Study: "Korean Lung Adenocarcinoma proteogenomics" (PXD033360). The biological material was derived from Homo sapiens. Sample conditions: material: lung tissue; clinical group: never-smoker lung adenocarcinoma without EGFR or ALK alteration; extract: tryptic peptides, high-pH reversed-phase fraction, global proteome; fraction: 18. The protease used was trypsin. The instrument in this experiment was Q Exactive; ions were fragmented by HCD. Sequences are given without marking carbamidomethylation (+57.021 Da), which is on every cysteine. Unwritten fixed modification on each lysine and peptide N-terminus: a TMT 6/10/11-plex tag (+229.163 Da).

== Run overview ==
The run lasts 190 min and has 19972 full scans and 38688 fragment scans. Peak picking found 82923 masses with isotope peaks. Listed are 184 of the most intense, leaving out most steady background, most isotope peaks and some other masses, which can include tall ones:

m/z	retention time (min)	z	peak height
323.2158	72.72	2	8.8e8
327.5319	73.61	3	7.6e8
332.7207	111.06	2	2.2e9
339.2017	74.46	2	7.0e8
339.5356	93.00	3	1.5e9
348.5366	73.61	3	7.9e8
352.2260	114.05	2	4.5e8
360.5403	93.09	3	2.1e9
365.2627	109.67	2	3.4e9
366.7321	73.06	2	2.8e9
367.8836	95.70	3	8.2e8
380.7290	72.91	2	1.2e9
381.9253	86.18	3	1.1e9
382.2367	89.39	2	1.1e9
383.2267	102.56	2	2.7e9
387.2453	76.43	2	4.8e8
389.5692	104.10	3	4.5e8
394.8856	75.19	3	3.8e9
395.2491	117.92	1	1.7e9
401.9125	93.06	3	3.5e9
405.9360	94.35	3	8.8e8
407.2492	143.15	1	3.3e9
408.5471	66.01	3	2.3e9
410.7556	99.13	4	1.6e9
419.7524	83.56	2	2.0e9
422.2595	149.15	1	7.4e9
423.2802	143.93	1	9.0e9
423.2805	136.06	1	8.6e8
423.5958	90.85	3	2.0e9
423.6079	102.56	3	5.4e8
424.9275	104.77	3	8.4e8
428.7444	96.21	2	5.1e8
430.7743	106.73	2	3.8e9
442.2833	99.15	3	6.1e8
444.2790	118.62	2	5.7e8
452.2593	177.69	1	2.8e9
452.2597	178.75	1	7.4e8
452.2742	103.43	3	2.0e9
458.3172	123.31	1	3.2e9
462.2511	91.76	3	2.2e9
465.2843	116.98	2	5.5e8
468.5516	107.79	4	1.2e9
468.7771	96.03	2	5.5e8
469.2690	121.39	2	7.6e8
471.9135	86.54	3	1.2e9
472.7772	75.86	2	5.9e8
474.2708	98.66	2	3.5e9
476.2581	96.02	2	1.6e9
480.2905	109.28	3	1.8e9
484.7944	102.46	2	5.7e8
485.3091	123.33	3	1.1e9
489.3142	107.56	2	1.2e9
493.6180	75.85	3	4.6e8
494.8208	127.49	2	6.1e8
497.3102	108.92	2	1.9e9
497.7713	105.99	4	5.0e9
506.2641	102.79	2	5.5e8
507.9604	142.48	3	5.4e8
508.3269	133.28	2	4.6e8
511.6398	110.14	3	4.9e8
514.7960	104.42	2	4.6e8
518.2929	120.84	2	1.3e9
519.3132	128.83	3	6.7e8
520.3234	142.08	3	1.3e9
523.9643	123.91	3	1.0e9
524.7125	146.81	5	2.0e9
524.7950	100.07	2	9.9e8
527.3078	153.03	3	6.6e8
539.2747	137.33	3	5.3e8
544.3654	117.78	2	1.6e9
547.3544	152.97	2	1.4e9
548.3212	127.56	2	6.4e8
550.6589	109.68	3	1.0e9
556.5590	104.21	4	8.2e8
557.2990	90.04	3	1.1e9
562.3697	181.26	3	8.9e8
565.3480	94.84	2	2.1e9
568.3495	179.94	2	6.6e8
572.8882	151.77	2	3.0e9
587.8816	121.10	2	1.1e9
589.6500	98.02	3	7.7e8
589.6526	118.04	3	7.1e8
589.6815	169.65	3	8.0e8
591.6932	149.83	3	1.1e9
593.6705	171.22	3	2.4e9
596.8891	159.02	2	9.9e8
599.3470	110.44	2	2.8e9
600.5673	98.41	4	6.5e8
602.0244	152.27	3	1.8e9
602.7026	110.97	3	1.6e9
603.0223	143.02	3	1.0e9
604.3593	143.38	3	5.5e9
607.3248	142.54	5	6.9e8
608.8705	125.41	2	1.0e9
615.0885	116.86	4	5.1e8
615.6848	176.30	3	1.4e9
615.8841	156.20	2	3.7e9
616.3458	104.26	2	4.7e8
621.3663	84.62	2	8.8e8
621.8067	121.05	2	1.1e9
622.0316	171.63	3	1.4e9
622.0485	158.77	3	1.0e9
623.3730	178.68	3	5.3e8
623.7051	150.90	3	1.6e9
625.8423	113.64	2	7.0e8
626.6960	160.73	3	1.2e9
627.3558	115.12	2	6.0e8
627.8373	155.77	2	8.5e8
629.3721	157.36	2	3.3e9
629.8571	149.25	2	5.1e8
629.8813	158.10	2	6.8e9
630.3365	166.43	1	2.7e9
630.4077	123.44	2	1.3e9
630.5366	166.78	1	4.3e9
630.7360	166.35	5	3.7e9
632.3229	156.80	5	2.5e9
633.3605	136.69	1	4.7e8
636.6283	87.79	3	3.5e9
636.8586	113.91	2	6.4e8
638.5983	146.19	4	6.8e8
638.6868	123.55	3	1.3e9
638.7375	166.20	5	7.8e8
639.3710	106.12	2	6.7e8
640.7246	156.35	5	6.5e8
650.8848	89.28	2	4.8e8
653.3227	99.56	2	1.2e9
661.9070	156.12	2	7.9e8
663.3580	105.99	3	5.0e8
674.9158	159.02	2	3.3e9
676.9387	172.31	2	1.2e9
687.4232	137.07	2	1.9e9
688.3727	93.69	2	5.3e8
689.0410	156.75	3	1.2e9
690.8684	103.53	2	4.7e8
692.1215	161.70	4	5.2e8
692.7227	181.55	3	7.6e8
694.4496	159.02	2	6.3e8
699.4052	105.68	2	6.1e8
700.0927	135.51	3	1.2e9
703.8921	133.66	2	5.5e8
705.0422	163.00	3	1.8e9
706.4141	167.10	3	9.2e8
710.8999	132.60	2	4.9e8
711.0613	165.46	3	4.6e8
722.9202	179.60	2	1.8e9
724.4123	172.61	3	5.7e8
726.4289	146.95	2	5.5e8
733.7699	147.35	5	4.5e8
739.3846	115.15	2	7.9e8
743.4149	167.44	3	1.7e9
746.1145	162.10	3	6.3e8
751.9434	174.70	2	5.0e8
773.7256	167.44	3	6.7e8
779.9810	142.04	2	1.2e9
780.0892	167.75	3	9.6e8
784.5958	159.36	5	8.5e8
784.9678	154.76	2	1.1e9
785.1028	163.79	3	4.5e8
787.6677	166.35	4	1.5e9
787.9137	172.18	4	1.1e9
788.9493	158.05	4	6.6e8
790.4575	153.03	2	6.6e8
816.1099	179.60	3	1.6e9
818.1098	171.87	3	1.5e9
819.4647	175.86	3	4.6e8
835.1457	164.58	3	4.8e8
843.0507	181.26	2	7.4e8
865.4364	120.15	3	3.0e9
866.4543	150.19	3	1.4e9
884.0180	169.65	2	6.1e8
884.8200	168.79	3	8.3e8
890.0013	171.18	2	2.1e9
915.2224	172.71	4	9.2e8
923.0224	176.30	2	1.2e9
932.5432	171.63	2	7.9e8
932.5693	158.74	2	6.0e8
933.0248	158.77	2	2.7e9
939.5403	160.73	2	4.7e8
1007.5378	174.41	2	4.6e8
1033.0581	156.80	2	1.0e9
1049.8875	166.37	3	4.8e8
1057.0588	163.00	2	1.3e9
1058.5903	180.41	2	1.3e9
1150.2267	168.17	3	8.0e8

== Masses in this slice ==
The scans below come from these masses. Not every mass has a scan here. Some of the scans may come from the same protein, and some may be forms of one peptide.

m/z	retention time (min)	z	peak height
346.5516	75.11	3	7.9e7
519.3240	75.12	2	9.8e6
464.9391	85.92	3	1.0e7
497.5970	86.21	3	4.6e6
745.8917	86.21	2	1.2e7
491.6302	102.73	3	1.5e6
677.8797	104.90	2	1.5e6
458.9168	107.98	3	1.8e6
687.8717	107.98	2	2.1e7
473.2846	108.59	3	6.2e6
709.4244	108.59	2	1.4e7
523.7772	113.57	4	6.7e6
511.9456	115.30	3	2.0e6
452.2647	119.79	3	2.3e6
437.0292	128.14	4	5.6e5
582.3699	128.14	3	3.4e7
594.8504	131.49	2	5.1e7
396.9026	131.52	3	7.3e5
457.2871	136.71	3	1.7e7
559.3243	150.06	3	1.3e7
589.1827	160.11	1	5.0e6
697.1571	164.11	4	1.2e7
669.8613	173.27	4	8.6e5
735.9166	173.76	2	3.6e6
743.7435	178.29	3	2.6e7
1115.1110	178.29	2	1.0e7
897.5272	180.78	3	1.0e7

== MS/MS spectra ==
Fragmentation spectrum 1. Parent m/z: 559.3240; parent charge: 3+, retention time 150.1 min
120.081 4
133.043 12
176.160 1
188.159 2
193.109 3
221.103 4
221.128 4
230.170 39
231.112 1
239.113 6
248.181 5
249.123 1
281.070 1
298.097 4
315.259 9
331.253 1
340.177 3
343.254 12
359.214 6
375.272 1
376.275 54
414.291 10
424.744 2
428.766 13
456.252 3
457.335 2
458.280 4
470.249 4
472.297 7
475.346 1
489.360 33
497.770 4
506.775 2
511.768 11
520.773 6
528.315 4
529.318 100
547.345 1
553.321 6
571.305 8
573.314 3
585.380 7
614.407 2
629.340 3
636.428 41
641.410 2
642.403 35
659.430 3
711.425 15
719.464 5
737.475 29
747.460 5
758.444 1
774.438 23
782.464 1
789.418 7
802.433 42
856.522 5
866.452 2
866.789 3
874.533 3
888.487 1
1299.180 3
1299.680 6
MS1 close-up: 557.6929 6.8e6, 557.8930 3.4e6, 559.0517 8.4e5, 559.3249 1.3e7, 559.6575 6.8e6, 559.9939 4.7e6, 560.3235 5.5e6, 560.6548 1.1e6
Interpretation: IADLCHTFIK (confidence 0.99)
From: Translation initiation factor eIF2B subunit alpha (EIF2B1, Q14232)
Interpreted peaks: imm(F) = 120.081 | imm(C(cam)) = 133.043 | int(HT-H2O) = 221.103 | int(TF-CO) = 221.128 | tag ion = 230.170 | int(TF-H2O) = 231.112 | int(HT) = 239.113 | int(TF) = 249.123 | int(CH) = 298.097 | a1 = 315.259 | b1 = 343.254 | y1 = 376.275 | b2 = 414.291 | y5-H2O^2 = 428.766 | b6^2 = 470.249 | y2 = 489.360 | b7-H2O^2 = 511.768 | b7^2 = 520.773 | b3 = 529.318 | p-H2O^3 = 553.321 | a4 = 614.407 | y3 = 636.428 | b4 = 642.403 | y4-H2O = 719.464 | y4 = 737.475 | a5 = 774.438 | b5 = 802.433 | y5-H2O = 856.522 | y5 = 874.533

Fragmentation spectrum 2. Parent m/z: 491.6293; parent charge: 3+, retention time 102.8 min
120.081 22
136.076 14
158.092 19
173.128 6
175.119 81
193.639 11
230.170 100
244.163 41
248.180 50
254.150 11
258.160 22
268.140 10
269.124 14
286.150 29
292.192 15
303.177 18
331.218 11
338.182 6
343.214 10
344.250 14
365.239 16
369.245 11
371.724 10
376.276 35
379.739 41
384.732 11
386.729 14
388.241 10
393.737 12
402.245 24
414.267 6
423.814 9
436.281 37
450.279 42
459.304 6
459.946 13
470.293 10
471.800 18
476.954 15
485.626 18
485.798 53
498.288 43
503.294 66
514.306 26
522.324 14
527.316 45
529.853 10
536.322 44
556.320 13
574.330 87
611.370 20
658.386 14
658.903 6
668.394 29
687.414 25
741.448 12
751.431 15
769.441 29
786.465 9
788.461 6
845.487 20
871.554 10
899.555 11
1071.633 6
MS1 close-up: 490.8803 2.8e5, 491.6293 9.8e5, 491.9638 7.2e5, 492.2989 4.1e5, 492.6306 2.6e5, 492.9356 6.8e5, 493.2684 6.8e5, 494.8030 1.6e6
Interpretation: REIGTLATVQR (confidence 0.99)
From: ABI gene family member 3 (ABI3, Q9P2A4)
Interpreted peaks: y1-NH3 = 158.092 | y1 = 175.119 | b1^2 = 193.639 | tag ion = 230.170 | b2^2 = 258.160 | y2-NH3 = 286.150 | y2 = 303.177 | b4^2 = 343.214 | b5-H2O^2 = 384.732 | b5^2 = 393.737 | y3 = 402.245 | b6^2 = 450.279 | p-H2O^3 = 485.626 | b7^2 = 485.798 | b2-NH3 = 498.288 | y4 = 503.294 | b8-H2O^2 = 527.316 | b8^2 = 536.322 | y5-H2O = 556.320 | y5 = 574.330 | b3-NH3 = 611.370 | b4-NH3 = 668.394 | y6 = 687.414 | b5-NH3 = 769.441 | b5 = 786.465 | y7 = 788.461 | y8 = 845.487 | a6 = 871.554 | b6 = 899.555 | b8 = 1071.633

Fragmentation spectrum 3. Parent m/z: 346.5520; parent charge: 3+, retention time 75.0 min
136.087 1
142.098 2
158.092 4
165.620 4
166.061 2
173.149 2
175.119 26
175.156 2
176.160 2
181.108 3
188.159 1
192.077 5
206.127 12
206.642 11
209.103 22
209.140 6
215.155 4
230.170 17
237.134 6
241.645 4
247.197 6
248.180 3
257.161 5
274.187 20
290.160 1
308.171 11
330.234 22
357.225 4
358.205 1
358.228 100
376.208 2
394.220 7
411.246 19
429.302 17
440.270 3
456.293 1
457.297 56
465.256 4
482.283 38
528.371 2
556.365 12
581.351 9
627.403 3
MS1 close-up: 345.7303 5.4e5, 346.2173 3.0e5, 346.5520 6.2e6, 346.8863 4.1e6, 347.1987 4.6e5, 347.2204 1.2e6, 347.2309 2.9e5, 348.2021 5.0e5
Interpretation: QVVAHVR (confidence 0.99)
From: Protein PML (PML, P29590)
Interpreted peaks: y1-NH3 = 158.092 | y1 = 175.119 | int(AH-CO) = 181.108 | y3^2 = 206.127 | int(AH) = 209.103 | int(HV-CO) = 209.140 | tag ion = 230.170 | int(HV) = 237.134 | y4^2 = 241.645 | y2-NH3 = 257.161 | y2 = 274.187 | int(VAH) = 308.171 | a1 = 330.234 | b1 = 358.228 | y3-NH3 = 394.220 | y3 = 411.246 | a2 = 429.302 | b2-NH3 = 440.270 | b2 = 457.297 | y4-NH3 = 465.256 | y4 = 482.283 | a3 = 528.371 | b3 = 556.365 | y5 = 581.351 | b4 = 627.403

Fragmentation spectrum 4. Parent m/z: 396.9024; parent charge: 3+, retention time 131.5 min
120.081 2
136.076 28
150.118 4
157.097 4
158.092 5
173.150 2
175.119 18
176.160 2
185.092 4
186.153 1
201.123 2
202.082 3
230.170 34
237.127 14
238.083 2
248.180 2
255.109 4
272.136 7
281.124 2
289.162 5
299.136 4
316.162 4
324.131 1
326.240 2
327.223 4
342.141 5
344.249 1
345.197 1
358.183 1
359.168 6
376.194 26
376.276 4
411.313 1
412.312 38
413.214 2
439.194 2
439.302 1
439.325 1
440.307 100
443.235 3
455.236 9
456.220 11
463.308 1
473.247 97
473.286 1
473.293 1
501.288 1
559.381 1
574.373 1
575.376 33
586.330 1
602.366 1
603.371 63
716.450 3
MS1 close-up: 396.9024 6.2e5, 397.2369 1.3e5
Interpretation: PLYIPSNR (confidence 0.99)
From: Glucosidase 2 subunit beta (PRKCSH, P14314)
Interpreted peaks: imm(Y) = 136.076 | int(PS-CO) = 157.097 | y1-NH3 = 158.092 | y1 = 175.119 | int(PS) = 185.092 | int(SN) = 202.082 | tag ion = 230.170 | y4^2 = 237.127 | y2-NH3 = 272.136 | int(PSN-H2O) = 281.124 | y2 = 289.162 | int(PSN) = 299.136 | b1 = 327.223 | y3-H2O = 358.183 | y3-NH3 = 359.168 | y3 = 376.194 | a2 = 412.312 | b2 = 440.307 | y4-H2O = 455.236 | y4-NH3 = 456.220 | y4 = 473.247 | a3 = 575.376 | y5 = 586.330 | b3 = 603.371 | b4 = 716.450

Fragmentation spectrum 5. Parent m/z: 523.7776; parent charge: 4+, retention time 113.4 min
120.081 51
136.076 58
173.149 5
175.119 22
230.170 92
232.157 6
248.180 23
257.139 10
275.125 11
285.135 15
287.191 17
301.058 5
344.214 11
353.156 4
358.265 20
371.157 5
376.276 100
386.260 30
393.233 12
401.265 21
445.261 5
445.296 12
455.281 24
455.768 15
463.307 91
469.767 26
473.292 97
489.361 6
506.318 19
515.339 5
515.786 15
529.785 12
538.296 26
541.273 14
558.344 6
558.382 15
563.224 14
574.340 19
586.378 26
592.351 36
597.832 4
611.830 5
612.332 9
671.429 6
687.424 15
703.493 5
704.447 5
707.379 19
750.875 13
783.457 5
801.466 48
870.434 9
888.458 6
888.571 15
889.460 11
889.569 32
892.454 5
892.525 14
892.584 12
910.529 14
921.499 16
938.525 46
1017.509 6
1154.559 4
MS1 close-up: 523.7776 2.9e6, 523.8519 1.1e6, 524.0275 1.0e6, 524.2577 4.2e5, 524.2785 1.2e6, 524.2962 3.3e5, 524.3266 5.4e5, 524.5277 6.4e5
Interpretation: GVSLTNHHFYDESK (confidence 0.99)
From: Glucosidase 2 subunit beta (PRKCSH, P14314)
Interpreted peaks: imm(F) = 120.081 | imm(Y) = 136.076 | tag ion = 230.170 | y2^2 = 232.157 | int(HF-CO) = 257.139 | int(HH) = 275.125 | int(HF) = 285.135 | b1 = 287.191 | int(TNH) = 353.156 | a2 = 358.265 | y1 = 376.276 | b2 = 386.260 | a3 = 445.296 | b3-H2O = 455.281 | y2 = 463.307 | b7^2 = 469.767 | b3 = 473.292 | b8-NH3^2 = 529.785 | b8^2 = 538.296 | a4 = 558.382 | int(HFYD) = 563.224 | y3-H2O = 574.340 | b4 = 586.378 | y3 = 592.351 | b9^2 = 611.830 | b5 = 687.424 | y4 = 707.379 | b11^2 = 750.875 | b6-H2O = 783.457 | b6 = 801.466 | y5 = 870.434 | a7 = 910.529 | b7-NH3 = 921.499 | b7 = 938.525 | y6 = 1017.509 | y7 = 1154.559

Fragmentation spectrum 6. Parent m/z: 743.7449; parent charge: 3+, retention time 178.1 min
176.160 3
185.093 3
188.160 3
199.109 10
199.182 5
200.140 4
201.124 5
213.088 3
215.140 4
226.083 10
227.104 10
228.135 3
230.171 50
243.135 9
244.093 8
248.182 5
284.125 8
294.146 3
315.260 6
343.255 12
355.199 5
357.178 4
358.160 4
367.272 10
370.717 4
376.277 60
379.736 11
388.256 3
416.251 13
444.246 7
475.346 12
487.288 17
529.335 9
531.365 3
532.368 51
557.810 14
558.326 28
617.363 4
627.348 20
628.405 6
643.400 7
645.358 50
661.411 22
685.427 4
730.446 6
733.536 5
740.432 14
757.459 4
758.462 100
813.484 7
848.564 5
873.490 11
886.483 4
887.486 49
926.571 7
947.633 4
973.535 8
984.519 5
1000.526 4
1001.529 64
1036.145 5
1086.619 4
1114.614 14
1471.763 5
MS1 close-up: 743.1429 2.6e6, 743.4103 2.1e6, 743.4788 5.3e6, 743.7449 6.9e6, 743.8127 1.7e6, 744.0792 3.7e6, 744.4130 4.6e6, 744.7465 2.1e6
Interpretation: WAASLENLLEDPEGVK (confidence 0.99)
From: Regulator of G-protein signaling 10 (RGS10, O43665)
Interpreted peaks: int(DP-CO) = 185.093 | int(PE-CO) = 199.109 | int(NL-CO) = 200.140 | int(SL) = 201.124 | int(DP) = 213.088 | int(LE-CO) = 215.140 | int(EN-H2O) = 226.083 | int(PE) = 227.104 | int(NL) = 228.135 | tag ion = 230.171 | int(LE) = 243.135 | int(EN) = 244.093 | int(PEG) = 284.125 | int(LEN) = 357.178 | int(LED) = 358.160 | y1 = 376.277 | y5^2 = 379.736 | a1 = 388.256 | b1 = 416.251 | y2 = 475.346 | b2 = 487.288 | y3 = 532.368 | b3 = 558.326 | a4 = 617.363 | b4-H2O = 627.348 | y4-H2O = 643.400 | b4 = 645.358 | y4 = 661.411 | b5-H2O = 740.432 | y5 = 758.462 | y6 = 873.490 | b6 = 887.486 | a7 = 973.535 | y7-H2O = 984.519 | b7 = 1001.529 | a8 = 1086.619 | b8 = 1114.614 | b11 = 1471.763

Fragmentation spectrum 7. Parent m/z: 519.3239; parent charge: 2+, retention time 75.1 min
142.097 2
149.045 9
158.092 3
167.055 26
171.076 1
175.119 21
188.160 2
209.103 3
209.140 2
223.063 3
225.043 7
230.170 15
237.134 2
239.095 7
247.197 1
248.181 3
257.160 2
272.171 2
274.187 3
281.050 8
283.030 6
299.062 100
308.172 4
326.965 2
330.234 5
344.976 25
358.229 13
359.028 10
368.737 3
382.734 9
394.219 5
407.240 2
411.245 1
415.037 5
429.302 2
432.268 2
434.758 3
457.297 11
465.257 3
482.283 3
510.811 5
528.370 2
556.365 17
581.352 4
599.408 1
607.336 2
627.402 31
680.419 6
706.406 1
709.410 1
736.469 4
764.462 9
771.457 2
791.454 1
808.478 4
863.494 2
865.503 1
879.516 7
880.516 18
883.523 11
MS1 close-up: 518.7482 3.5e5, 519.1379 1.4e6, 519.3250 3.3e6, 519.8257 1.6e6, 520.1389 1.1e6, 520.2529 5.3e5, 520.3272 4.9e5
The same neutral mass as scan 3, in a different charge state and at about the same time. Shared peaks include scan 3's b2, b3, b4, y1, y2, y3, y4 and y5.
Interpretation: QVVAHVR (confidence 0.99)
From: Protein PML (PML, P29590)
Interpreted peaks: y1-NH3 = 158.092 | y1 = 175.119 | tag ion = 230.170 | y2-NH3 = 257.160 | y2 = 274.187 | int(VAH) = 308.172 | a1 = 330.234 | b1 = 358.229 | b5^2 = 382.734 | y3-NH3 = 394.219 | int(VVAH) = 407.240 | y3 = 411.245 | a2 = 429.302 | b6^2 = 432.268 | b2 = 457.297 | y4-NH3 = 465.257 | y4 = 482.283 | p-NH3^2 = 510.811 | a3 = 528.370 | b3 = 556.365 | y5 = 581.352 | a4 = 599.408 | b4 = 627.402 | y6 = 680.419 | a5 = 736.469 | b5 = 764.462

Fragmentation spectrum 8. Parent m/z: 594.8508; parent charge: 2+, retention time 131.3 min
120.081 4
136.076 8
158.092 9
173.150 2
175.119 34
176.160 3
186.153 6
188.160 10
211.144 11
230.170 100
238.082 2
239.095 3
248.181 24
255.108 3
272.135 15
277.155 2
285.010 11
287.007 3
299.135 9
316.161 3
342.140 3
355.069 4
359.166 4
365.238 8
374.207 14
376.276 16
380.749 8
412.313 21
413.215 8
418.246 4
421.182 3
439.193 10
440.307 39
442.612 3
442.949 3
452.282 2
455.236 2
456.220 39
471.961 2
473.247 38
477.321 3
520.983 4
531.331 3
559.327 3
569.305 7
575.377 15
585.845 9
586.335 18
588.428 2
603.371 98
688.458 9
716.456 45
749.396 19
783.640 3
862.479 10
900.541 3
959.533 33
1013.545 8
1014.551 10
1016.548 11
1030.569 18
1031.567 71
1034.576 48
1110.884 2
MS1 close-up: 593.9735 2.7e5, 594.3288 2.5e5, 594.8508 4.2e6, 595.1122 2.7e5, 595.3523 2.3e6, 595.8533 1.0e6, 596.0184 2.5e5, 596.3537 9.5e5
Same neutral mass as scan 4, in a different charge state and at about the same time. Shared peaks include scan 4's b2, b3, b4, y1, y4 and y5.
Interpretation: PLYIPSNR (confidence 0.99)
From: Glucosidase 2 subunit beta (PRKCSH, P14314)
Interpreted peaks: imm(Y) = 136.076 | y1-NH3 = 158.092 | y1 = 175.119 | int(IP) = 211.144 | tag ion = 230.170 | y2-NH3 = 272.135 | int(LY) = 277.155 | int(PSN) = 299.135 | y3-NH3 = 359.166 | int(YIP) = 374.207 | a2 = 412.313 | b2 = 440.307 | y4-H2O = 455.236 | y4-NH3 = 456.220 | y4 = 473.247 | y5-NH3 = 569.305 | a3 = 575.377 | p-H2O^2 = 585.845 | y5 = 586.335 | b3 = 603.371 | a4 = 688.458 | b4 = 716.456 | y6 = 749.396 | y7 = 862.479 | b6 = 900.541

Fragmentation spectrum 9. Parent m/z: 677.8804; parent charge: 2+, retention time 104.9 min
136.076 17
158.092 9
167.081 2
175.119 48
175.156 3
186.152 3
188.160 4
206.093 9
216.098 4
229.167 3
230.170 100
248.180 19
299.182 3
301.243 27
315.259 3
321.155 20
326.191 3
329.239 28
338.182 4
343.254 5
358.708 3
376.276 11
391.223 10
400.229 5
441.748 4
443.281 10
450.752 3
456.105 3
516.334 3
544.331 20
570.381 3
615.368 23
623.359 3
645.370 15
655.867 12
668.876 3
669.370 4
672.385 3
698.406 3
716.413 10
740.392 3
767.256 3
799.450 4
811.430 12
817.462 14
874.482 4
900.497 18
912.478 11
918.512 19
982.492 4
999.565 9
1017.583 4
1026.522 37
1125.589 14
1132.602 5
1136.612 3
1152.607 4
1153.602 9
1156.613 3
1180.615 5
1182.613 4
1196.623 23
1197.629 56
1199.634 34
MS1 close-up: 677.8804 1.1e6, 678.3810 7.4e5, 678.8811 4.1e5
Interpretation: VNTATTTVYR (confidence 0.99)
From: Threonine--tRNA ligase 2, cytoplasmic (TARS3, A2RTX5)
Interpreted peaks: imm(Y) = 136.076 | y1-NH3 = 158.092 | y1 = 175.119 | int(NT) = 216.098 | tag ion = 230.170 | a1 = 301.243 | y2-NH3 = 321.155 | b1 = 329.239 | y2 = 338.182 | b2 = 443.281 | a3 = 516.334 | b3 = 544.331 | b4 = 615.368 | p-H2O^2 = 668.876 | p-NH3^2 = 669.370 | b5-H2O = 698.406 | b5 = 716.413 | y6 = 740.392 | b6-H2O = 799.450 | y7 = 811.430 | b6 = 817.462 | b7-H2O = 900.497 | y8 = 912.478 | b7 = 918.512 | b8-H2O = 999.565 | b8 = 1017.583 | y9 = 1026.522

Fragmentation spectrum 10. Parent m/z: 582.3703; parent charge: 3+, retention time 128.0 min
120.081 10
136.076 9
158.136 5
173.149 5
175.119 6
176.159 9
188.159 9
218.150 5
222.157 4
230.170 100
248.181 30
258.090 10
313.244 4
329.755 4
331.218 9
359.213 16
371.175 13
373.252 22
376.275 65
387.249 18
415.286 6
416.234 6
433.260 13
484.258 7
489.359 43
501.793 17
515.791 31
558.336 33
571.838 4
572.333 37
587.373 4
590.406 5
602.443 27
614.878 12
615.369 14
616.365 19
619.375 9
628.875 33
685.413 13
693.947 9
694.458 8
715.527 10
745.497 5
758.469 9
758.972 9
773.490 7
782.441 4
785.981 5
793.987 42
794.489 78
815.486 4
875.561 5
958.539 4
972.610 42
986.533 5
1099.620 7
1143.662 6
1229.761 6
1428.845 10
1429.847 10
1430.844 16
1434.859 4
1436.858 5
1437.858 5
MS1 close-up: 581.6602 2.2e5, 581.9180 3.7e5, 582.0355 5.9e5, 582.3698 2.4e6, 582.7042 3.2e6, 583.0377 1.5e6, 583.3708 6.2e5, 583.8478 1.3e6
Interpretation: EGKPCIIIK (confidence 0.99)
From: Sodium/potassium-transporting ATPase subunit beta-1 (ATP1B1, P05026)
Interpreted peaks: tag ion = 230.170 | a1 = 331.218 | b1 = 359.213 | int(PCI) = 371.175 | y1 = 376.275 | b3^2 = 387.249 | b2 = 416.234 | int(PCII) = 484.258 | y2 = 489.359 | b5^2 = 515.791 | b6^2 = 572.333 | y3 = 602.443 | b7^2 = 628.875 | b8^2 = 685.413 | y8^2 = 693.947 | y4 = 715.527 | a3 = 745.497 | b3 = 773.490 | y5 = 875.561 | y6 = 972.610 | b6 = 1143.662

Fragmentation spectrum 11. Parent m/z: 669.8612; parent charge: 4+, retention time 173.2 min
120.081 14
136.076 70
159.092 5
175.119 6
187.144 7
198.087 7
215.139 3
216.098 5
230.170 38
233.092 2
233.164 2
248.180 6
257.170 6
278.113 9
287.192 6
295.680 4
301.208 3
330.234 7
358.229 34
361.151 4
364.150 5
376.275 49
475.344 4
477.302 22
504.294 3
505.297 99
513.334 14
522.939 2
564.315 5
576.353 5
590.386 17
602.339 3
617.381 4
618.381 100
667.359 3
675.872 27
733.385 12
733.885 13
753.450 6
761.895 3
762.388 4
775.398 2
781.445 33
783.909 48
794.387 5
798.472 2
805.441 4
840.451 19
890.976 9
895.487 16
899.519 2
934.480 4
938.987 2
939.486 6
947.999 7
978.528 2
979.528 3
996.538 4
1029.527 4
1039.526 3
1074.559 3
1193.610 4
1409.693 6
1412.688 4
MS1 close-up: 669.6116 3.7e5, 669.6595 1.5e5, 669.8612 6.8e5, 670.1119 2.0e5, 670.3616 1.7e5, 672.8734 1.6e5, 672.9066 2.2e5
Interpretation: GAFIYNTLTDFIREEYHK with an M+1 precursor (confidence 0.99)
From: Threonine--tRNA ligase 2, cytoplasmic (TARS3, A2RTX5)
Interpreted peaks: imm(F) = 120.081 | imm(Y) = 136.076 | int(TL-CO) = 187.144 | int(NT-H2O) = 198.087 | int(TL) = 215.139 | int(NT) = 216.098 | tag ion = 230.170 | y2^2 = 257.170 | int(YN) = 278.113 | b1 = 287.192 | a2 = 330.234 | b2 = 358.229 | int(TDF) = 364.150 | y1 = 376.275 | a3 = 477.302 | b3 = 505.297 | y2 = 513.334 | y10^3 = 522.939 | a4 = 590.386 | y7^2 = 602.339 | b4 = 618.381 | y8-NH3^2 = 667.359 | y8^2 = 675.872 | y9^2 = 733.385 | y9^2 M+1 = 733.885 | a5 = 753.450 | y10-NH3^2 = 775.398 | b5 = 781.445 | y10^2 = 783.909 | y4 = 805.441 | y11^2 = 840.451 | y12^2 = 890.976 | b6 = 895.487 | y5 = 934.480 | y13-H2O^2 = 938.987 | y13-NH3^2 = 939.486 | y13^2 = 947.999 | b7-H2O = 978.528 | b7-H2O M+1 = 979.528 | b7 = 996.538 | y14^2 = 1029.527

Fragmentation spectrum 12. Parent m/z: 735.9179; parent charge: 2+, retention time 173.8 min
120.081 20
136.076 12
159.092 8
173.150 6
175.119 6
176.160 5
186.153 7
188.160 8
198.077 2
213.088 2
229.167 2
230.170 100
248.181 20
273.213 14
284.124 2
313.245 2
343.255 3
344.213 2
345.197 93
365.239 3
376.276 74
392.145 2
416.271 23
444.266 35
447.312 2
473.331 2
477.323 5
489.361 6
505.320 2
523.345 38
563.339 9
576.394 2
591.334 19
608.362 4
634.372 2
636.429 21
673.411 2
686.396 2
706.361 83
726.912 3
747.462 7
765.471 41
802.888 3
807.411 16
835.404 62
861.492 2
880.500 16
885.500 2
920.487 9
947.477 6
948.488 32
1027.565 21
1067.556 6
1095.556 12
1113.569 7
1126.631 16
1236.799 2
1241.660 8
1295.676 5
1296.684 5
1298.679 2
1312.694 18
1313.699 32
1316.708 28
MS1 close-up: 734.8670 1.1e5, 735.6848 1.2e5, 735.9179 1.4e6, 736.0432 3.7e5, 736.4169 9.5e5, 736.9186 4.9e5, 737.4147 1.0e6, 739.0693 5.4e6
Interpretation: DVFDELFK (confidence 0.99)
From: Gamma-parvin (PARVG, Q9HBI0)
Interpreted peaks: imm(F) = 120.081 | tag ion = 230.170 | b1 = 345.197 | y1 = 376.276 | int(FDE) = 392.145 | a2 = 416.271 | b2 = 444.266 | y2 = 523.345 | a3 = 563.339 | b3 = 591.334 | y3 = 636.429 | b4 = 706.361 | p-H2O^2 = 726.912 | y4-H2O = 747.462 | y4 = 765.471 | a5 = 807.411 | b5 = 835.404 | y5 = 880.500 | a6 = 920.487 | b6 = 948.488 | y6 = 1027.565 | a7 = 1067.556 | b7 = 1095.556 | y7 = 1126.631

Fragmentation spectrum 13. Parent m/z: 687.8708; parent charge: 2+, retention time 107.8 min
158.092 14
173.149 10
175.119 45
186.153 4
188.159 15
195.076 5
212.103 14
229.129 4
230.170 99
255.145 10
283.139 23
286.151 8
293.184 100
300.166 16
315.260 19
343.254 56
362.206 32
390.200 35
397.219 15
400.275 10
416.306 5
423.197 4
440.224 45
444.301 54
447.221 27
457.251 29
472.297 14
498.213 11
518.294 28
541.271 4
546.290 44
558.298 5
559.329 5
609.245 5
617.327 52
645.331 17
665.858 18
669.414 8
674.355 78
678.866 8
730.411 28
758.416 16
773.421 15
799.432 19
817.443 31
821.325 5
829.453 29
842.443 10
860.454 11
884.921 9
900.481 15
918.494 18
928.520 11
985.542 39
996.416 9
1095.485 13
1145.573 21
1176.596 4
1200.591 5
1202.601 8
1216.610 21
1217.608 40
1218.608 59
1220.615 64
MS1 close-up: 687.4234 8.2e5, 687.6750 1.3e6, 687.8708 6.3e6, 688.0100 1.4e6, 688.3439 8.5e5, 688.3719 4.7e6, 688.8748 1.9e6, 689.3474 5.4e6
Interpretation: CGVALSTPGGAR (confidence 0.99)
From: Scavenger receptor cysteine-rich type 1 protein M130 (CD163, Q86VB7)
Interpreted peaks: y1-NH3 = 158.092 | y1 = 175.119 | int(PGG) = 212.103 | y2-NH3 = 229.129 | tag ion = 230.170 | int(PGGA) = 283.139 | y3-NH3 = 286.151 | a1 = 362.206 | b1 = 390.200 | y5-NH3 = 440.224 | b2 = 447.221 | y5 = 457.251 | a3 = 518.294 | y6-NH3 = 541.271 | b3 = 546.290 | y6 = 558.298 | b4 = 617.327 | y7 = 645.331 | p-H2O^2 = 678.866 | b5 = 730.411 | y8 = 758.416 | b6-H2O = 799.432 | b6 = 817.443 | y9 = 829.453 | b7-H2O = 900.481 | b7 = 918.494 | y10 = 928.520 | y11 = 985.542

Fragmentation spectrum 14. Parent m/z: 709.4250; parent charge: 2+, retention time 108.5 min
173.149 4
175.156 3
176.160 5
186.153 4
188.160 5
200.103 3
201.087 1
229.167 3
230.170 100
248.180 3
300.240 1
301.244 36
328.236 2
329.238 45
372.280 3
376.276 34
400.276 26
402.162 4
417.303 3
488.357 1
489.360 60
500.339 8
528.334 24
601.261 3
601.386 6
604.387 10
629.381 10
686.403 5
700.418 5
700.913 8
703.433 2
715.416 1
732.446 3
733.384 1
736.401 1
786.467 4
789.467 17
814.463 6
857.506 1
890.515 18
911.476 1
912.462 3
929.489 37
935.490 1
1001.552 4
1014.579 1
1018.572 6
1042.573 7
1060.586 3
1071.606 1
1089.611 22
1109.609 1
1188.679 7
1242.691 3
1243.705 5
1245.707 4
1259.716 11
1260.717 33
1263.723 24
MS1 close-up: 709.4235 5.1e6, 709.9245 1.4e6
Interpretation: VAQTGQDLK (confidence 0.99)
From: Translation initiation factor eIF2B subunit alpha (EIF2B1, Q14232)
Interpreted peaks: int(AQ) = 200.103 | tag ion = 230.170 | a1 = 301.244 | b1 = 329.238 | a2 = 372.280 | y1 = 376.276 | b2 = 400.276 | int(TGQD) = 402.162 | y2 = 489.360 | a3 = 500.339 | b3 = 528.334 | a4 = 601.386 | y3 = 604.387 | b4 = 629.381 | b5 = 686.403 | p-H2O^2 = 700.418 | p-NH3^2 = 700.913 | y4-NH3 = 715.416 | y4 = 732.446 | a6 = 786.467 | y5 = 789.467 | b6 = 814.463 | y6 = 890.515 | b7-H2O = 911.476 | b7-NH3 = 912.462 | b7 = 929.489 | y7-NH3 = 1001.552 | a8 = 1014.579 | y7 = 1018.572 | b8 = 1042.573 | y8-H2O = 1071.606 | y8 = 1089.611

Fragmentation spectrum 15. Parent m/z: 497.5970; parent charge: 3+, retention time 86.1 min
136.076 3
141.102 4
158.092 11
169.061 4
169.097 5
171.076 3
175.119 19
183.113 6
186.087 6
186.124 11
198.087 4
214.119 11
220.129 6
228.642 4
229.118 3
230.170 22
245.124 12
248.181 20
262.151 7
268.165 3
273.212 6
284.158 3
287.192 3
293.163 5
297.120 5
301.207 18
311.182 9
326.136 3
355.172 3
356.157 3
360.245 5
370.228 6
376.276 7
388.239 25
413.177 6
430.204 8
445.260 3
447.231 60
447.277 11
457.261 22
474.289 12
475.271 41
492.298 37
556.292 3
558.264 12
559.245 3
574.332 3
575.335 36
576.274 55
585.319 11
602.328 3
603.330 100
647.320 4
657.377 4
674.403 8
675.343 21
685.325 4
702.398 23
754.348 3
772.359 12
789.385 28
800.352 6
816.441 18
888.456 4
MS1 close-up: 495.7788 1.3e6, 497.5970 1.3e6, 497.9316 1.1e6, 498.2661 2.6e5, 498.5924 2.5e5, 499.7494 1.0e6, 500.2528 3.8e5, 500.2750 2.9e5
Interpretation: ASSQVNVEGQSR (confidence 0.99)
From: Regulator of G-protein signaling 10 (RGS10, O43665)
Interpreted peaks: y1-NH3 = 158.092 | y1 = 175.119 | int(GQ) = 186.087 | int(VN-CO) = 186.124 | int(VN) = 214.119 | int(VE) = 229.118 | tag ion = 230.170 | y2-NH3 = 245.124 | y2 = 262.151 | a1 = 273.212 | b1 = 301.207 | a2 = 360.245 | b2-H2O = 370.228 | b2 = 388.239 | y4-NH3 = 430.204 | y4 = 447.231 | a3 = 447.277 | b3-H2O = 457.261 | b3 = 475.271 | y5-H2O = 558.264 | y5-NH3 = 559.245 | a4 = 575.335 | y5 = 576.274 | b4-H2O = 585.319 | b4 = 603.330 | a5 = 674.403 | y6 = 675.343 | b5 = 702.398 | y7-NH3 = 772.359 | y7 = 789.385 | b6 = 816.441 | y8 = 888.456

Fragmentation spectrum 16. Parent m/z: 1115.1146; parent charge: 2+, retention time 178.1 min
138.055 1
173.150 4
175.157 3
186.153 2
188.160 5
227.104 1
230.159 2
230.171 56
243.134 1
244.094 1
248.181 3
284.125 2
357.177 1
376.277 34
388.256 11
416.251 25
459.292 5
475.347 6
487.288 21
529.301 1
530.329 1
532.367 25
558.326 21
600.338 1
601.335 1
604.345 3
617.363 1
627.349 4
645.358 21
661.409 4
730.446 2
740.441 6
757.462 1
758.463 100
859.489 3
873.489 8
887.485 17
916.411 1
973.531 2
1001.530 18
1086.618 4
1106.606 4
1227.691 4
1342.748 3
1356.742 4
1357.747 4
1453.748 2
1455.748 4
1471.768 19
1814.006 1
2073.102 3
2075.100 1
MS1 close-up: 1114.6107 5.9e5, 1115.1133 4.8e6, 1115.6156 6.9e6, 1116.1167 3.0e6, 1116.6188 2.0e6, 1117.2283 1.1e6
The same neutral mass as scan 6, at another charge and at about the same time. Shared peaks include that scan's b7, b11, y1, y2, y3, y4, y5 and y6.
Interpretation: WAASLENLLEDPEGVK (confidence 0.99)
From: Regulator of G-protein signaling 10 (RGS10, O43665)
Interpreted peaks: int(PE) = 227.104 | tag ion = 230.171 | int(LE) = 243.134 | int(EN) = 244.094 | int(PEG) = 284.125 | int(LEN) = 357.177 | y1 = 376.277 | a1 = 388.256 | b1 = 416.251 | a2 = 459.292 | y2 = 475.347 | b2 = 487.288 | a3 = 530.329 | y3 = 532.367 | b3 = 558.326 | a4 = 617.363 | b4-H2O = 627.349 | b4 = 645.358 | y4 = 661.409 | y5 = 758.463 | a6 = 859.489 | y6 = 873.489 | b6 = 887.485 | a7 = 973.531 | b7 = 1001.530 | p-NH3^2 = 1106.606 | b9 = 1227.691 | y10 = 1342.748 | b10 = 1356.742 | b10 M+1 = 1357.747 | b11-H2O = 1453.748 | b11 = 1471.768

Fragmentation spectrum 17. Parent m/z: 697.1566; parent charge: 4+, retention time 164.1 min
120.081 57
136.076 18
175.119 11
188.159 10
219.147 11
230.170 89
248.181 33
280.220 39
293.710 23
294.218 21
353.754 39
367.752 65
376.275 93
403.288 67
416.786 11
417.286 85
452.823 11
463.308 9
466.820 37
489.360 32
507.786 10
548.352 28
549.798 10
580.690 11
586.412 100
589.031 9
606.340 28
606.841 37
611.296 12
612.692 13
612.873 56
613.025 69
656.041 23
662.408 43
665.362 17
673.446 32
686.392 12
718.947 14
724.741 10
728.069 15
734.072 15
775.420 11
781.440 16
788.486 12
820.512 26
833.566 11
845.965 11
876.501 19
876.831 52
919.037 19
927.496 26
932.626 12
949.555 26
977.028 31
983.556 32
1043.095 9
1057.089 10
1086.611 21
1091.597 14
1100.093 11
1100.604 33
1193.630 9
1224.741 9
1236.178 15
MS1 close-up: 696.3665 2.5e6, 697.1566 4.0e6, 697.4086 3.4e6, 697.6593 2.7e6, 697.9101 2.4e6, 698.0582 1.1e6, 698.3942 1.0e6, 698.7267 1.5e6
Interpretation: KFVVYEVLREDEFSPLK (confidence 0.99)
From: UDP-N-acetylhexosamine pyrophosphorylase (UAP1, Q16222)
Interpreted peaks: imm(F) = 120.081 | imm(Y) = 136.076 | tag ion = 230.170 | y3^2 = 293.710 | b1^2 = 294.218 | b2^2 = 367.752 | y1 = 376.275 | b3^2 = 417.286 | b4^2 = 466.820 | y2 = 489.360 | b5^2 = 548.352 | y3 = 586.412 | b6^2 = 612.873 | b11^3 = 613.025 | b12^3 = 656.041 | b7^2 = 662.408 | y4 = 673.446 | b8^2 = 718.947 | b14^3 = 734.072 | y11^2 = 781.440 | b9-NH3^2 = 788.486 | y5 = 820.512 | b3 = 833.566 | y12^2 = 845.965 | b11^2 = 919.037 | y13^2 = 927.496 | b4 = 932.626 | y6 = 949.555 | y14^2 = 977.028 | b12^2 = 983.556 | b13^2 = 1057.089 | b14-H2O^2 = 1091.597 | y16^2 = 1100.093 | b14^2 = 1100.604 | y8 = 1193.630 | b6 = 1224.741

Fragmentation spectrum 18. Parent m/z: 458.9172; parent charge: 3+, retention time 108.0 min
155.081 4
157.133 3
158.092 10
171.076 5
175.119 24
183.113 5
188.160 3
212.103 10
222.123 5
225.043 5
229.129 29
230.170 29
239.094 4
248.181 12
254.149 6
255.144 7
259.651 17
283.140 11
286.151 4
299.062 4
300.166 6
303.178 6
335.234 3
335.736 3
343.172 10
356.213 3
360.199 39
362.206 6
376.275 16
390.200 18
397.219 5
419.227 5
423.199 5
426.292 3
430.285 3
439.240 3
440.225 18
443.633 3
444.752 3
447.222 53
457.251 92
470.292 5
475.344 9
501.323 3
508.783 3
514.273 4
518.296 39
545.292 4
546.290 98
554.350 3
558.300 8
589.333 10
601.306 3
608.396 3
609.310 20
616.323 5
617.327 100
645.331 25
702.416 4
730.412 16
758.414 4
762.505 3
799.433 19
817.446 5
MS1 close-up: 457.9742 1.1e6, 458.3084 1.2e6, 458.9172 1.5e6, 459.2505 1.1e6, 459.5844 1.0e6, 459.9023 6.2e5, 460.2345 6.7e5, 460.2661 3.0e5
Same neutral mass as scan 13, at another charge and at about the same time. Shared peaks include scan 13's b4, b5, b6, y1, y5, y6, y7 and y8.
Interpretation: CGVALSTPGGAR (confidence 0.99)
From: Scavenger receptor cysteine-rich type 1 protein M130 (CD163, Q86VB7)
Interpreted peaks: int(PG) = 155.081 | y1-NH3 = 158.092 | y1 = 175.119 | int(PGG) = 212.103 | y5^2 = 229.129 | tag ion = 230.170 | int(PGGA) = 283.140 | y3-NH3 = 286.151 | y3 = 303.178 | y4-NH3 = 343.172 | y4 = 360.199 | a1 = 362.206 | b1 = 390.200 | a2 = 419.227 | y5-NH3 = 440.225 | b2 = 447.222 | y5 = 457.251 | a3 = 518.296 | b3 = 546.290 | y6 = 558.300 | a4 = 589.333 | b4 = 617.327 | y7 = 645.331 | a5 = 702.416 | b5 = 730.412 | y8 = 758.414 | b6-H2O = 799.433 | b6 = 817.446

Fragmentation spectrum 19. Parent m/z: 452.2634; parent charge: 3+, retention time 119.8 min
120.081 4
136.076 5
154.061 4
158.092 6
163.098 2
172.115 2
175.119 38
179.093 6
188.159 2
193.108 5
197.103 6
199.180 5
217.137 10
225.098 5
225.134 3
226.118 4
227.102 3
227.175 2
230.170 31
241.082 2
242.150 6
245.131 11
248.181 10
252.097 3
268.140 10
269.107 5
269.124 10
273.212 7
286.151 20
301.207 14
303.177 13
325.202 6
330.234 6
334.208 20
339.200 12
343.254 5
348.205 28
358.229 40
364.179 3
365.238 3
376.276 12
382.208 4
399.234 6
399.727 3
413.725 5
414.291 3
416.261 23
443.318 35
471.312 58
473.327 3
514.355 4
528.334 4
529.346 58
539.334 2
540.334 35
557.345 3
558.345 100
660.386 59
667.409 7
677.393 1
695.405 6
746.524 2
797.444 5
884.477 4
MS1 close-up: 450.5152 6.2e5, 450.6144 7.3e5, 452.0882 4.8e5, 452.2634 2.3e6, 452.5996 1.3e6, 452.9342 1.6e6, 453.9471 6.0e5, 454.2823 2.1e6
Interpretation: AGLSHMLIQR (confidence 0.90)
From: Alpha-mannosidase 2 (MAN2A1, Q16706)
Interpreted peaks: y1-NH3 = 158.092 | y1 = 175.119 | int(SH-CO) = 197.103 | int(LI-CO) = 199.180 | int(ML-CO) = 217.137 | int(SH) = 225.098 | int(LI) = 227.175 | tag ion = 230.170 | int(IQ) = 242.150 | int(ML) = 245.131 | int(HM) = 269.107 | a1 = 273.212 | y2-NH3 = 286.151 | b1 = 301.207 | y2 = 303.177 | a2 = 330.234 | b5-H2O^2 = 339.200 | b5^2 = 348.205 | b2 = 358.229 | b6^2 = 413.725 | y3 = 416.261 | a3 = 443.318 | b3 = 471.312 | y4 = 529.346 | b4-H2O = 540.334 | b4 = 558.345 | y5 = 660.386 | a5 = 667.409 | b5-H2O = 677.393 | b5 = 695.405 | y6 = 797.444 | y7 = 884.477

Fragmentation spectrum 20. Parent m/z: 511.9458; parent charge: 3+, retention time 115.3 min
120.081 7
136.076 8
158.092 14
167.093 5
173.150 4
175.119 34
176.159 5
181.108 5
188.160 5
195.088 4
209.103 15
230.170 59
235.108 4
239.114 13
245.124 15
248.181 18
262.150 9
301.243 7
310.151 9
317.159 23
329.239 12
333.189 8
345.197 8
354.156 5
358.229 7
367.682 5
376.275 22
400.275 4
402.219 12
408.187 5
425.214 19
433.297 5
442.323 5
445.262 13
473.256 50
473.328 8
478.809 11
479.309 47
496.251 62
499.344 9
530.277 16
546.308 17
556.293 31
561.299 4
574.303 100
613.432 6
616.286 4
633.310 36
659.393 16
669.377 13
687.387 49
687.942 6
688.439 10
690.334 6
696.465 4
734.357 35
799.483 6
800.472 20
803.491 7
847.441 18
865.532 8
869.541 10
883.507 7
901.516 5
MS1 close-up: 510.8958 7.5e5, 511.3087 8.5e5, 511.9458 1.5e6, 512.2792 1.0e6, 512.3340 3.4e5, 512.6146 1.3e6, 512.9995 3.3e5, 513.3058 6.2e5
Interpretation: DGATILTHAYSR (confidence 0.99)
From: Translation initiation factor eIF2B subunit alpha (EIF2B1, Q14232)
Interpreted peaks: imm(Y) = 136.076 | y1-NH3 = 158.092 | y1 = 175.119 | int(HA-CO) = 181.108 | int(HA) = 209.103 | tag ion = 230.170 | int(AY) = 235.108 | int(TH) = 239.114 | y2-NH3 = 245.124 | y2 = 262.150 | int(THA) = 310.151 | y5^2 = 317.159 | b1 = 345.197 | y6^2 = 367.682 | b2 = 402.219 | y3-NH3 = 408.187 | y3 = 425.214 | a3 = 445.262 | b3 = 473.256 | y4 = 496.251 | b9-H2O^2 = 546.308 | b4-H2O = 556.293 | b4 = 574.303 | y5-NH3 = 616.286 | y5 = 633.310 | a5 = 659.393 | b5-H2O = 669.377 | b5 = 687.387 | y6 = 734.357 | b6 = 800.472 | y7 = 847.441 | b7-H2O = 883.507 | b7 = 901.516

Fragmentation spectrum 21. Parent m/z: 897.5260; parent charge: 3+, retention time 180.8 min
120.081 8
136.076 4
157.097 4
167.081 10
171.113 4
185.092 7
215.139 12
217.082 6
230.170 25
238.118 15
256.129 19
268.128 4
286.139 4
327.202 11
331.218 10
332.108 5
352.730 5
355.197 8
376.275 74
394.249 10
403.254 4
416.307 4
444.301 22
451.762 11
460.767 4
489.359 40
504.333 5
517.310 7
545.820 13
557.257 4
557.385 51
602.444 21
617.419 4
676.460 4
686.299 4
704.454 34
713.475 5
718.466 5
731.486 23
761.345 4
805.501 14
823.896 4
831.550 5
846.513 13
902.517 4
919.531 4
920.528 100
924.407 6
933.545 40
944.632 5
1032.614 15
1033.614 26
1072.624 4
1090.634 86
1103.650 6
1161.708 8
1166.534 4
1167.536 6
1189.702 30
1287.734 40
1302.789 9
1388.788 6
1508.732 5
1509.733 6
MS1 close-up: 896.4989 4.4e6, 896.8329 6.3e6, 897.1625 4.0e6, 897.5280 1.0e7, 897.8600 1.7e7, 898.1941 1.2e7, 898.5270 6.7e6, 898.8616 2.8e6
Interpretation: TLLFTDLGVLTPSAVSDELIK (confidence 0.99)
From: Translation initiation factor eIF2B subunit alpha (EIF2B1, Q14232)
Interpreted peaks: imm(F) = 120.081 | int(GV) = 157.097 | int(PS-H2O) = 167.081 | int(LG) = 171.113 | int(PS) = 185.092 | int(LT) = 215.139 | int(TD) = 217.082 | tag ion = 230.170 | int(PSA-H2O) = 238.118 | int(PSA) = 256.129 | int(DLG) = 286.139 | b1 = 331.218 | int(SDE) = 332.108 | int(PSAV) = 355.197 | y1 = 376.275 | a2 = 416.307 | b2 = 444.301 | y2 = 489.359 | int(PSAVSD) = 557.257 | b3 = 557.385 | y3 = 602.444 | a4 = 676.460 | b4 = 704.454 | y4-H2O = 713.475 | y4 = 731.486 | b5 = 805.501 | y5 = 846.513 | b6-H2O = 902.517 | b6 = 920.528 | y6 = 933.545 | y7 = 1032.614 | b7 = 1033.614 | b8-H2O = 1072.624 | b8 = 1090.634 | y8 = 1103.650 | a9 = 1161.708 | b9 = 1189.702 | y10 = 1287.734 | b10 = 1302.789 | y11 = 1388.788

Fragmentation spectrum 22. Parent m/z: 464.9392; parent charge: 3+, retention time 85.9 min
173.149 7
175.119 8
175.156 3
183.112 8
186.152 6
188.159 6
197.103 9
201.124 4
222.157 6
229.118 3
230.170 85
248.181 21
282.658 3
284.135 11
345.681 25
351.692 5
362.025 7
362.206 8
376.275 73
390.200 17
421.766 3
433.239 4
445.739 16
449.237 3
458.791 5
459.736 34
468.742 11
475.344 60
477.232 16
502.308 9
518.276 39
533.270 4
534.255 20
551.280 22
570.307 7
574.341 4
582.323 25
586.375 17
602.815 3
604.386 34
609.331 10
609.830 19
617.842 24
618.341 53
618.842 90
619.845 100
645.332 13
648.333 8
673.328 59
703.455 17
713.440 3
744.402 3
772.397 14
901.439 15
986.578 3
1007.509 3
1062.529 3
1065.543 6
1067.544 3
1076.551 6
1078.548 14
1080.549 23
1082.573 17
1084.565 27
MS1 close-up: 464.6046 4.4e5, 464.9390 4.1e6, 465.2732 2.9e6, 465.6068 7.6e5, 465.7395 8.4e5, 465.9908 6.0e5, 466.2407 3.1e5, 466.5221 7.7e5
Interpretation: CSGRVEVK (confidence 0.99)
From: Scavenger receptor cysteine-rich type 1 protein M130 (CD163, Q86VB7) (or a close relative)
Interpreted peaks: tag ion = 230.170 | b4^2 = 345.681 | a1 = 362.206 | y1 = 376.275 | b1 = 390.200 | y5-NH3^2 = 421.766 | a2 = 449.237 | y6^2 = 458.791 | b6^2 = 459.736 | y2 = 475.344 | b2 = 477.232 | y7^2 = 502.308 | b3 = 534.255 | y3-H2O = 586.375 | y3 = 604.386 | b4-NH3 = 673.328 | y4 = 703.455 | b5-NH3 = 772.397 | b6-NH3 = 901.439 | y7-NH3 = 986.578

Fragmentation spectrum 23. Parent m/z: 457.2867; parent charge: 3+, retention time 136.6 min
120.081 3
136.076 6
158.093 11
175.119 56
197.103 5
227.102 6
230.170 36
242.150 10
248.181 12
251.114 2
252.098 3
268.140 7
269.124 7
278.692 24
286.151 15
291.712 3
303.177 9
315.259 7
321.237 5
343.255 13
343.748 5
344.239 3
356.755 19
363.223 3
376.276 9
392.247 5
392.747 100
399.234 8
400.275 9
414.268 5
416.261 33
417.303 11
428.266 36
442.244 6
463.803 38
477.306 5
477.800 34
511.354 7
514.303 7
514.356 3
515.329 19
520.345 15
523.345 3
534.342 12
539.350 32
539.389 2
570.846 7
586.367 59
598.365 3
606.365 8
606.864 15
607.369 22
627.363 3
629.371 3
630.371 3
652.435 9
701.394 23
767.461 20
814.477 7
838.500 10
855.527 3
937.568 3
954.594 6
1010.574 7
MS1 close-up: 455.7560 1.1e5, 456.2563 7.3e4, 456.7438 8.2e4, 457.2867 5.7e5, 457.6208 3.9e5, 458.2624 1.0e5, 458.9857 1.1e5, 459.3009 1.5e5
Interpretation: LGRLDAVLQR (confidence 0.99)
From: Protein PML (PML, P29590)
Interpreted peaks: y1-NH3 = 158.093 | y1 = 175.119 | tag ion = 230.170 | int(LQ) = 242.150 | b3^2 = 278.692 | y2-NH3 = 286.151 | y2 = 303.177 | a1 = 315.259 | b1 = 343.255 | b5^2 = 392.747 | y3-NH3 = 399.234 | b2 = 400.275 | y3 = 416.261 | b6^2 = 428.266 | int(GRLD) = 442.244 | b7^2 = 477.800 | y9^2 = 514.303 | y4 = 515.329 | b8^2 = 534.342 | b3-NH3 = 539.350 | y5 = 586.367 | b4-NH3 = 652.435 | y6 = 701.394 | b5-NH3 = 767.461 | y7 = 814.477 | b6-NH3 = 838.500 | b6 = 855.527 | b7-NH3 = 937.568 | b7 = 954.594 | y9-NH3 = 1010.574

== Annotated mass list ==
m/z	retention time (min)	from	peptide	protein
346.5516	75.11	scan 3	QVVAHVR	PML
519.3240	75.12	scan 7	QVVAHVR	PML
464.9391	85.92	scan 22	CSGRVEVK	CD163 (or a close relative)
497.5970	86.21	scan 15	ASSQVNVEGQSR	RGS10
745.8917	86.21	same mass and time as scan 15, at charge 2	ASSQVNVEGQSR	RGS10
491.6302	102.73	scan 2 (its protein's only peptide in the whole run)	REIGTLATVQR	ABI3 (rests on one peptide)
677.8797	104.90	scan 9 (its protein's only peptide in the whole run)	VNTATTTVYR	TARS3 (rests on one peptide)
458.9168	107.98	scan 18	CGVALSTPGGAR	CD163
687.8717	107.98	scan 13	CGVALSTPGGAR	CD163
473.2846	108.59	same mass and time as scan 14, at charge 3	VAQTGQDLK	EIF2B1
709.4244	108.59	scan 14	VAQTGQDLK	EIF2B1
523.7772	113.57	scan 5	GVSLTNHHFYDESK	PRKCSH
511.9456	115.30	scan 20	DGATILTHAYSR	EIF2B1
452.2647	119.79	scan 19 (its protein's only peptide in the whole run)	AGLSHMLIQR	MAN2A1 (rests on one peptide)
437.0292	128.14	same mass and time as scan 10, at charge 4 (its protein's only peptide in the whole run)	EGKPCIIIK	ATP1B1 (rests on one peptide)
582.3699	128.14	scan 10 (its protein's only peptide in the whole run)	EGKPCIIIK	ATP1B1 (rests on one peptide)
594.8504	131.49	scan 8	PLYIPSNR	PRKCSH
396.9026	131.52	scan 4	PLYIPSNR	PRKCSH
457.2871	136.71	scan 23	LGRLDAVLQR	PML
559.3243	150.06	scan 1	IADLCHTFIK	EIF2B1
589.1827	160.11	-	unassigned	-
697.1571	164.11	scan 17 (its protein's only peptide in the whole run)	KFVVYEVLREDEFSPLK	UAP1 (rests on one peptide)
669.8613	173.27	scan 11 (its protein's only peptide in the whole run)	GAFIYNTLTDFIREEYHK with an M+1 precursor	TARS3 (rests on one peptide)
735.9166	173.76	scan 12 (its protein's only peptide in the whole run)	DVFDELFK	PARVG (rests on one peptide)
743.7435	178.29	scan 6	WAASLENLLEDPEGVK	RGS10
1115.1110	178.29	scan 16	WAASLENLLEDPEGVK	RGS10
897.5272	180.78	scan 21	TLLFTDLGVLTPSAVSDELIK	EIF2B1

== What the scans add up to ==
- Scans 1, 14, 20 and 21: 4 peptides of Translation initiation factor eIF2B subunit alpha (EIF2B1, Q14232). These scans cover residues 111-132, 259-267 and 282-302 of its 305 residues.
- Scans 3, 7 and 23: 2 peptides of Protein PML (PML, P29590). These scans cover residues 285-291 and 316-325 of its 882 residues.
- Scans 4, 5 and 8: 2 peptides of Glucosidase 2 subunit beta (PRKCSH, P14314). These scans cover residues 22-35 and 84-91 of its 528 residues.
- Scans 6, 15 and 16: 2 peptides of Regulator of G-protein signaling 10 (RGS10, O43665). These scans cover residues 38-53 and 102-113 of its 181 residues.
- Scans 9 and 11: 2 peptides of Threonine--tRNA ligase 2, cytoplasmic (TARS3, A2RTX5). These scans cover residues 323-332 and 428-445 of its 802 residues.
- Scans 13, 18 and 22: 2 peptides of Scavenger receptor cysteine-rich type 1 protein M130 (CD163, Q86VB7). These scans cover residues 60-67 and 626-637 of its 1156 residues. 1 of the peptides could also come from a close relative.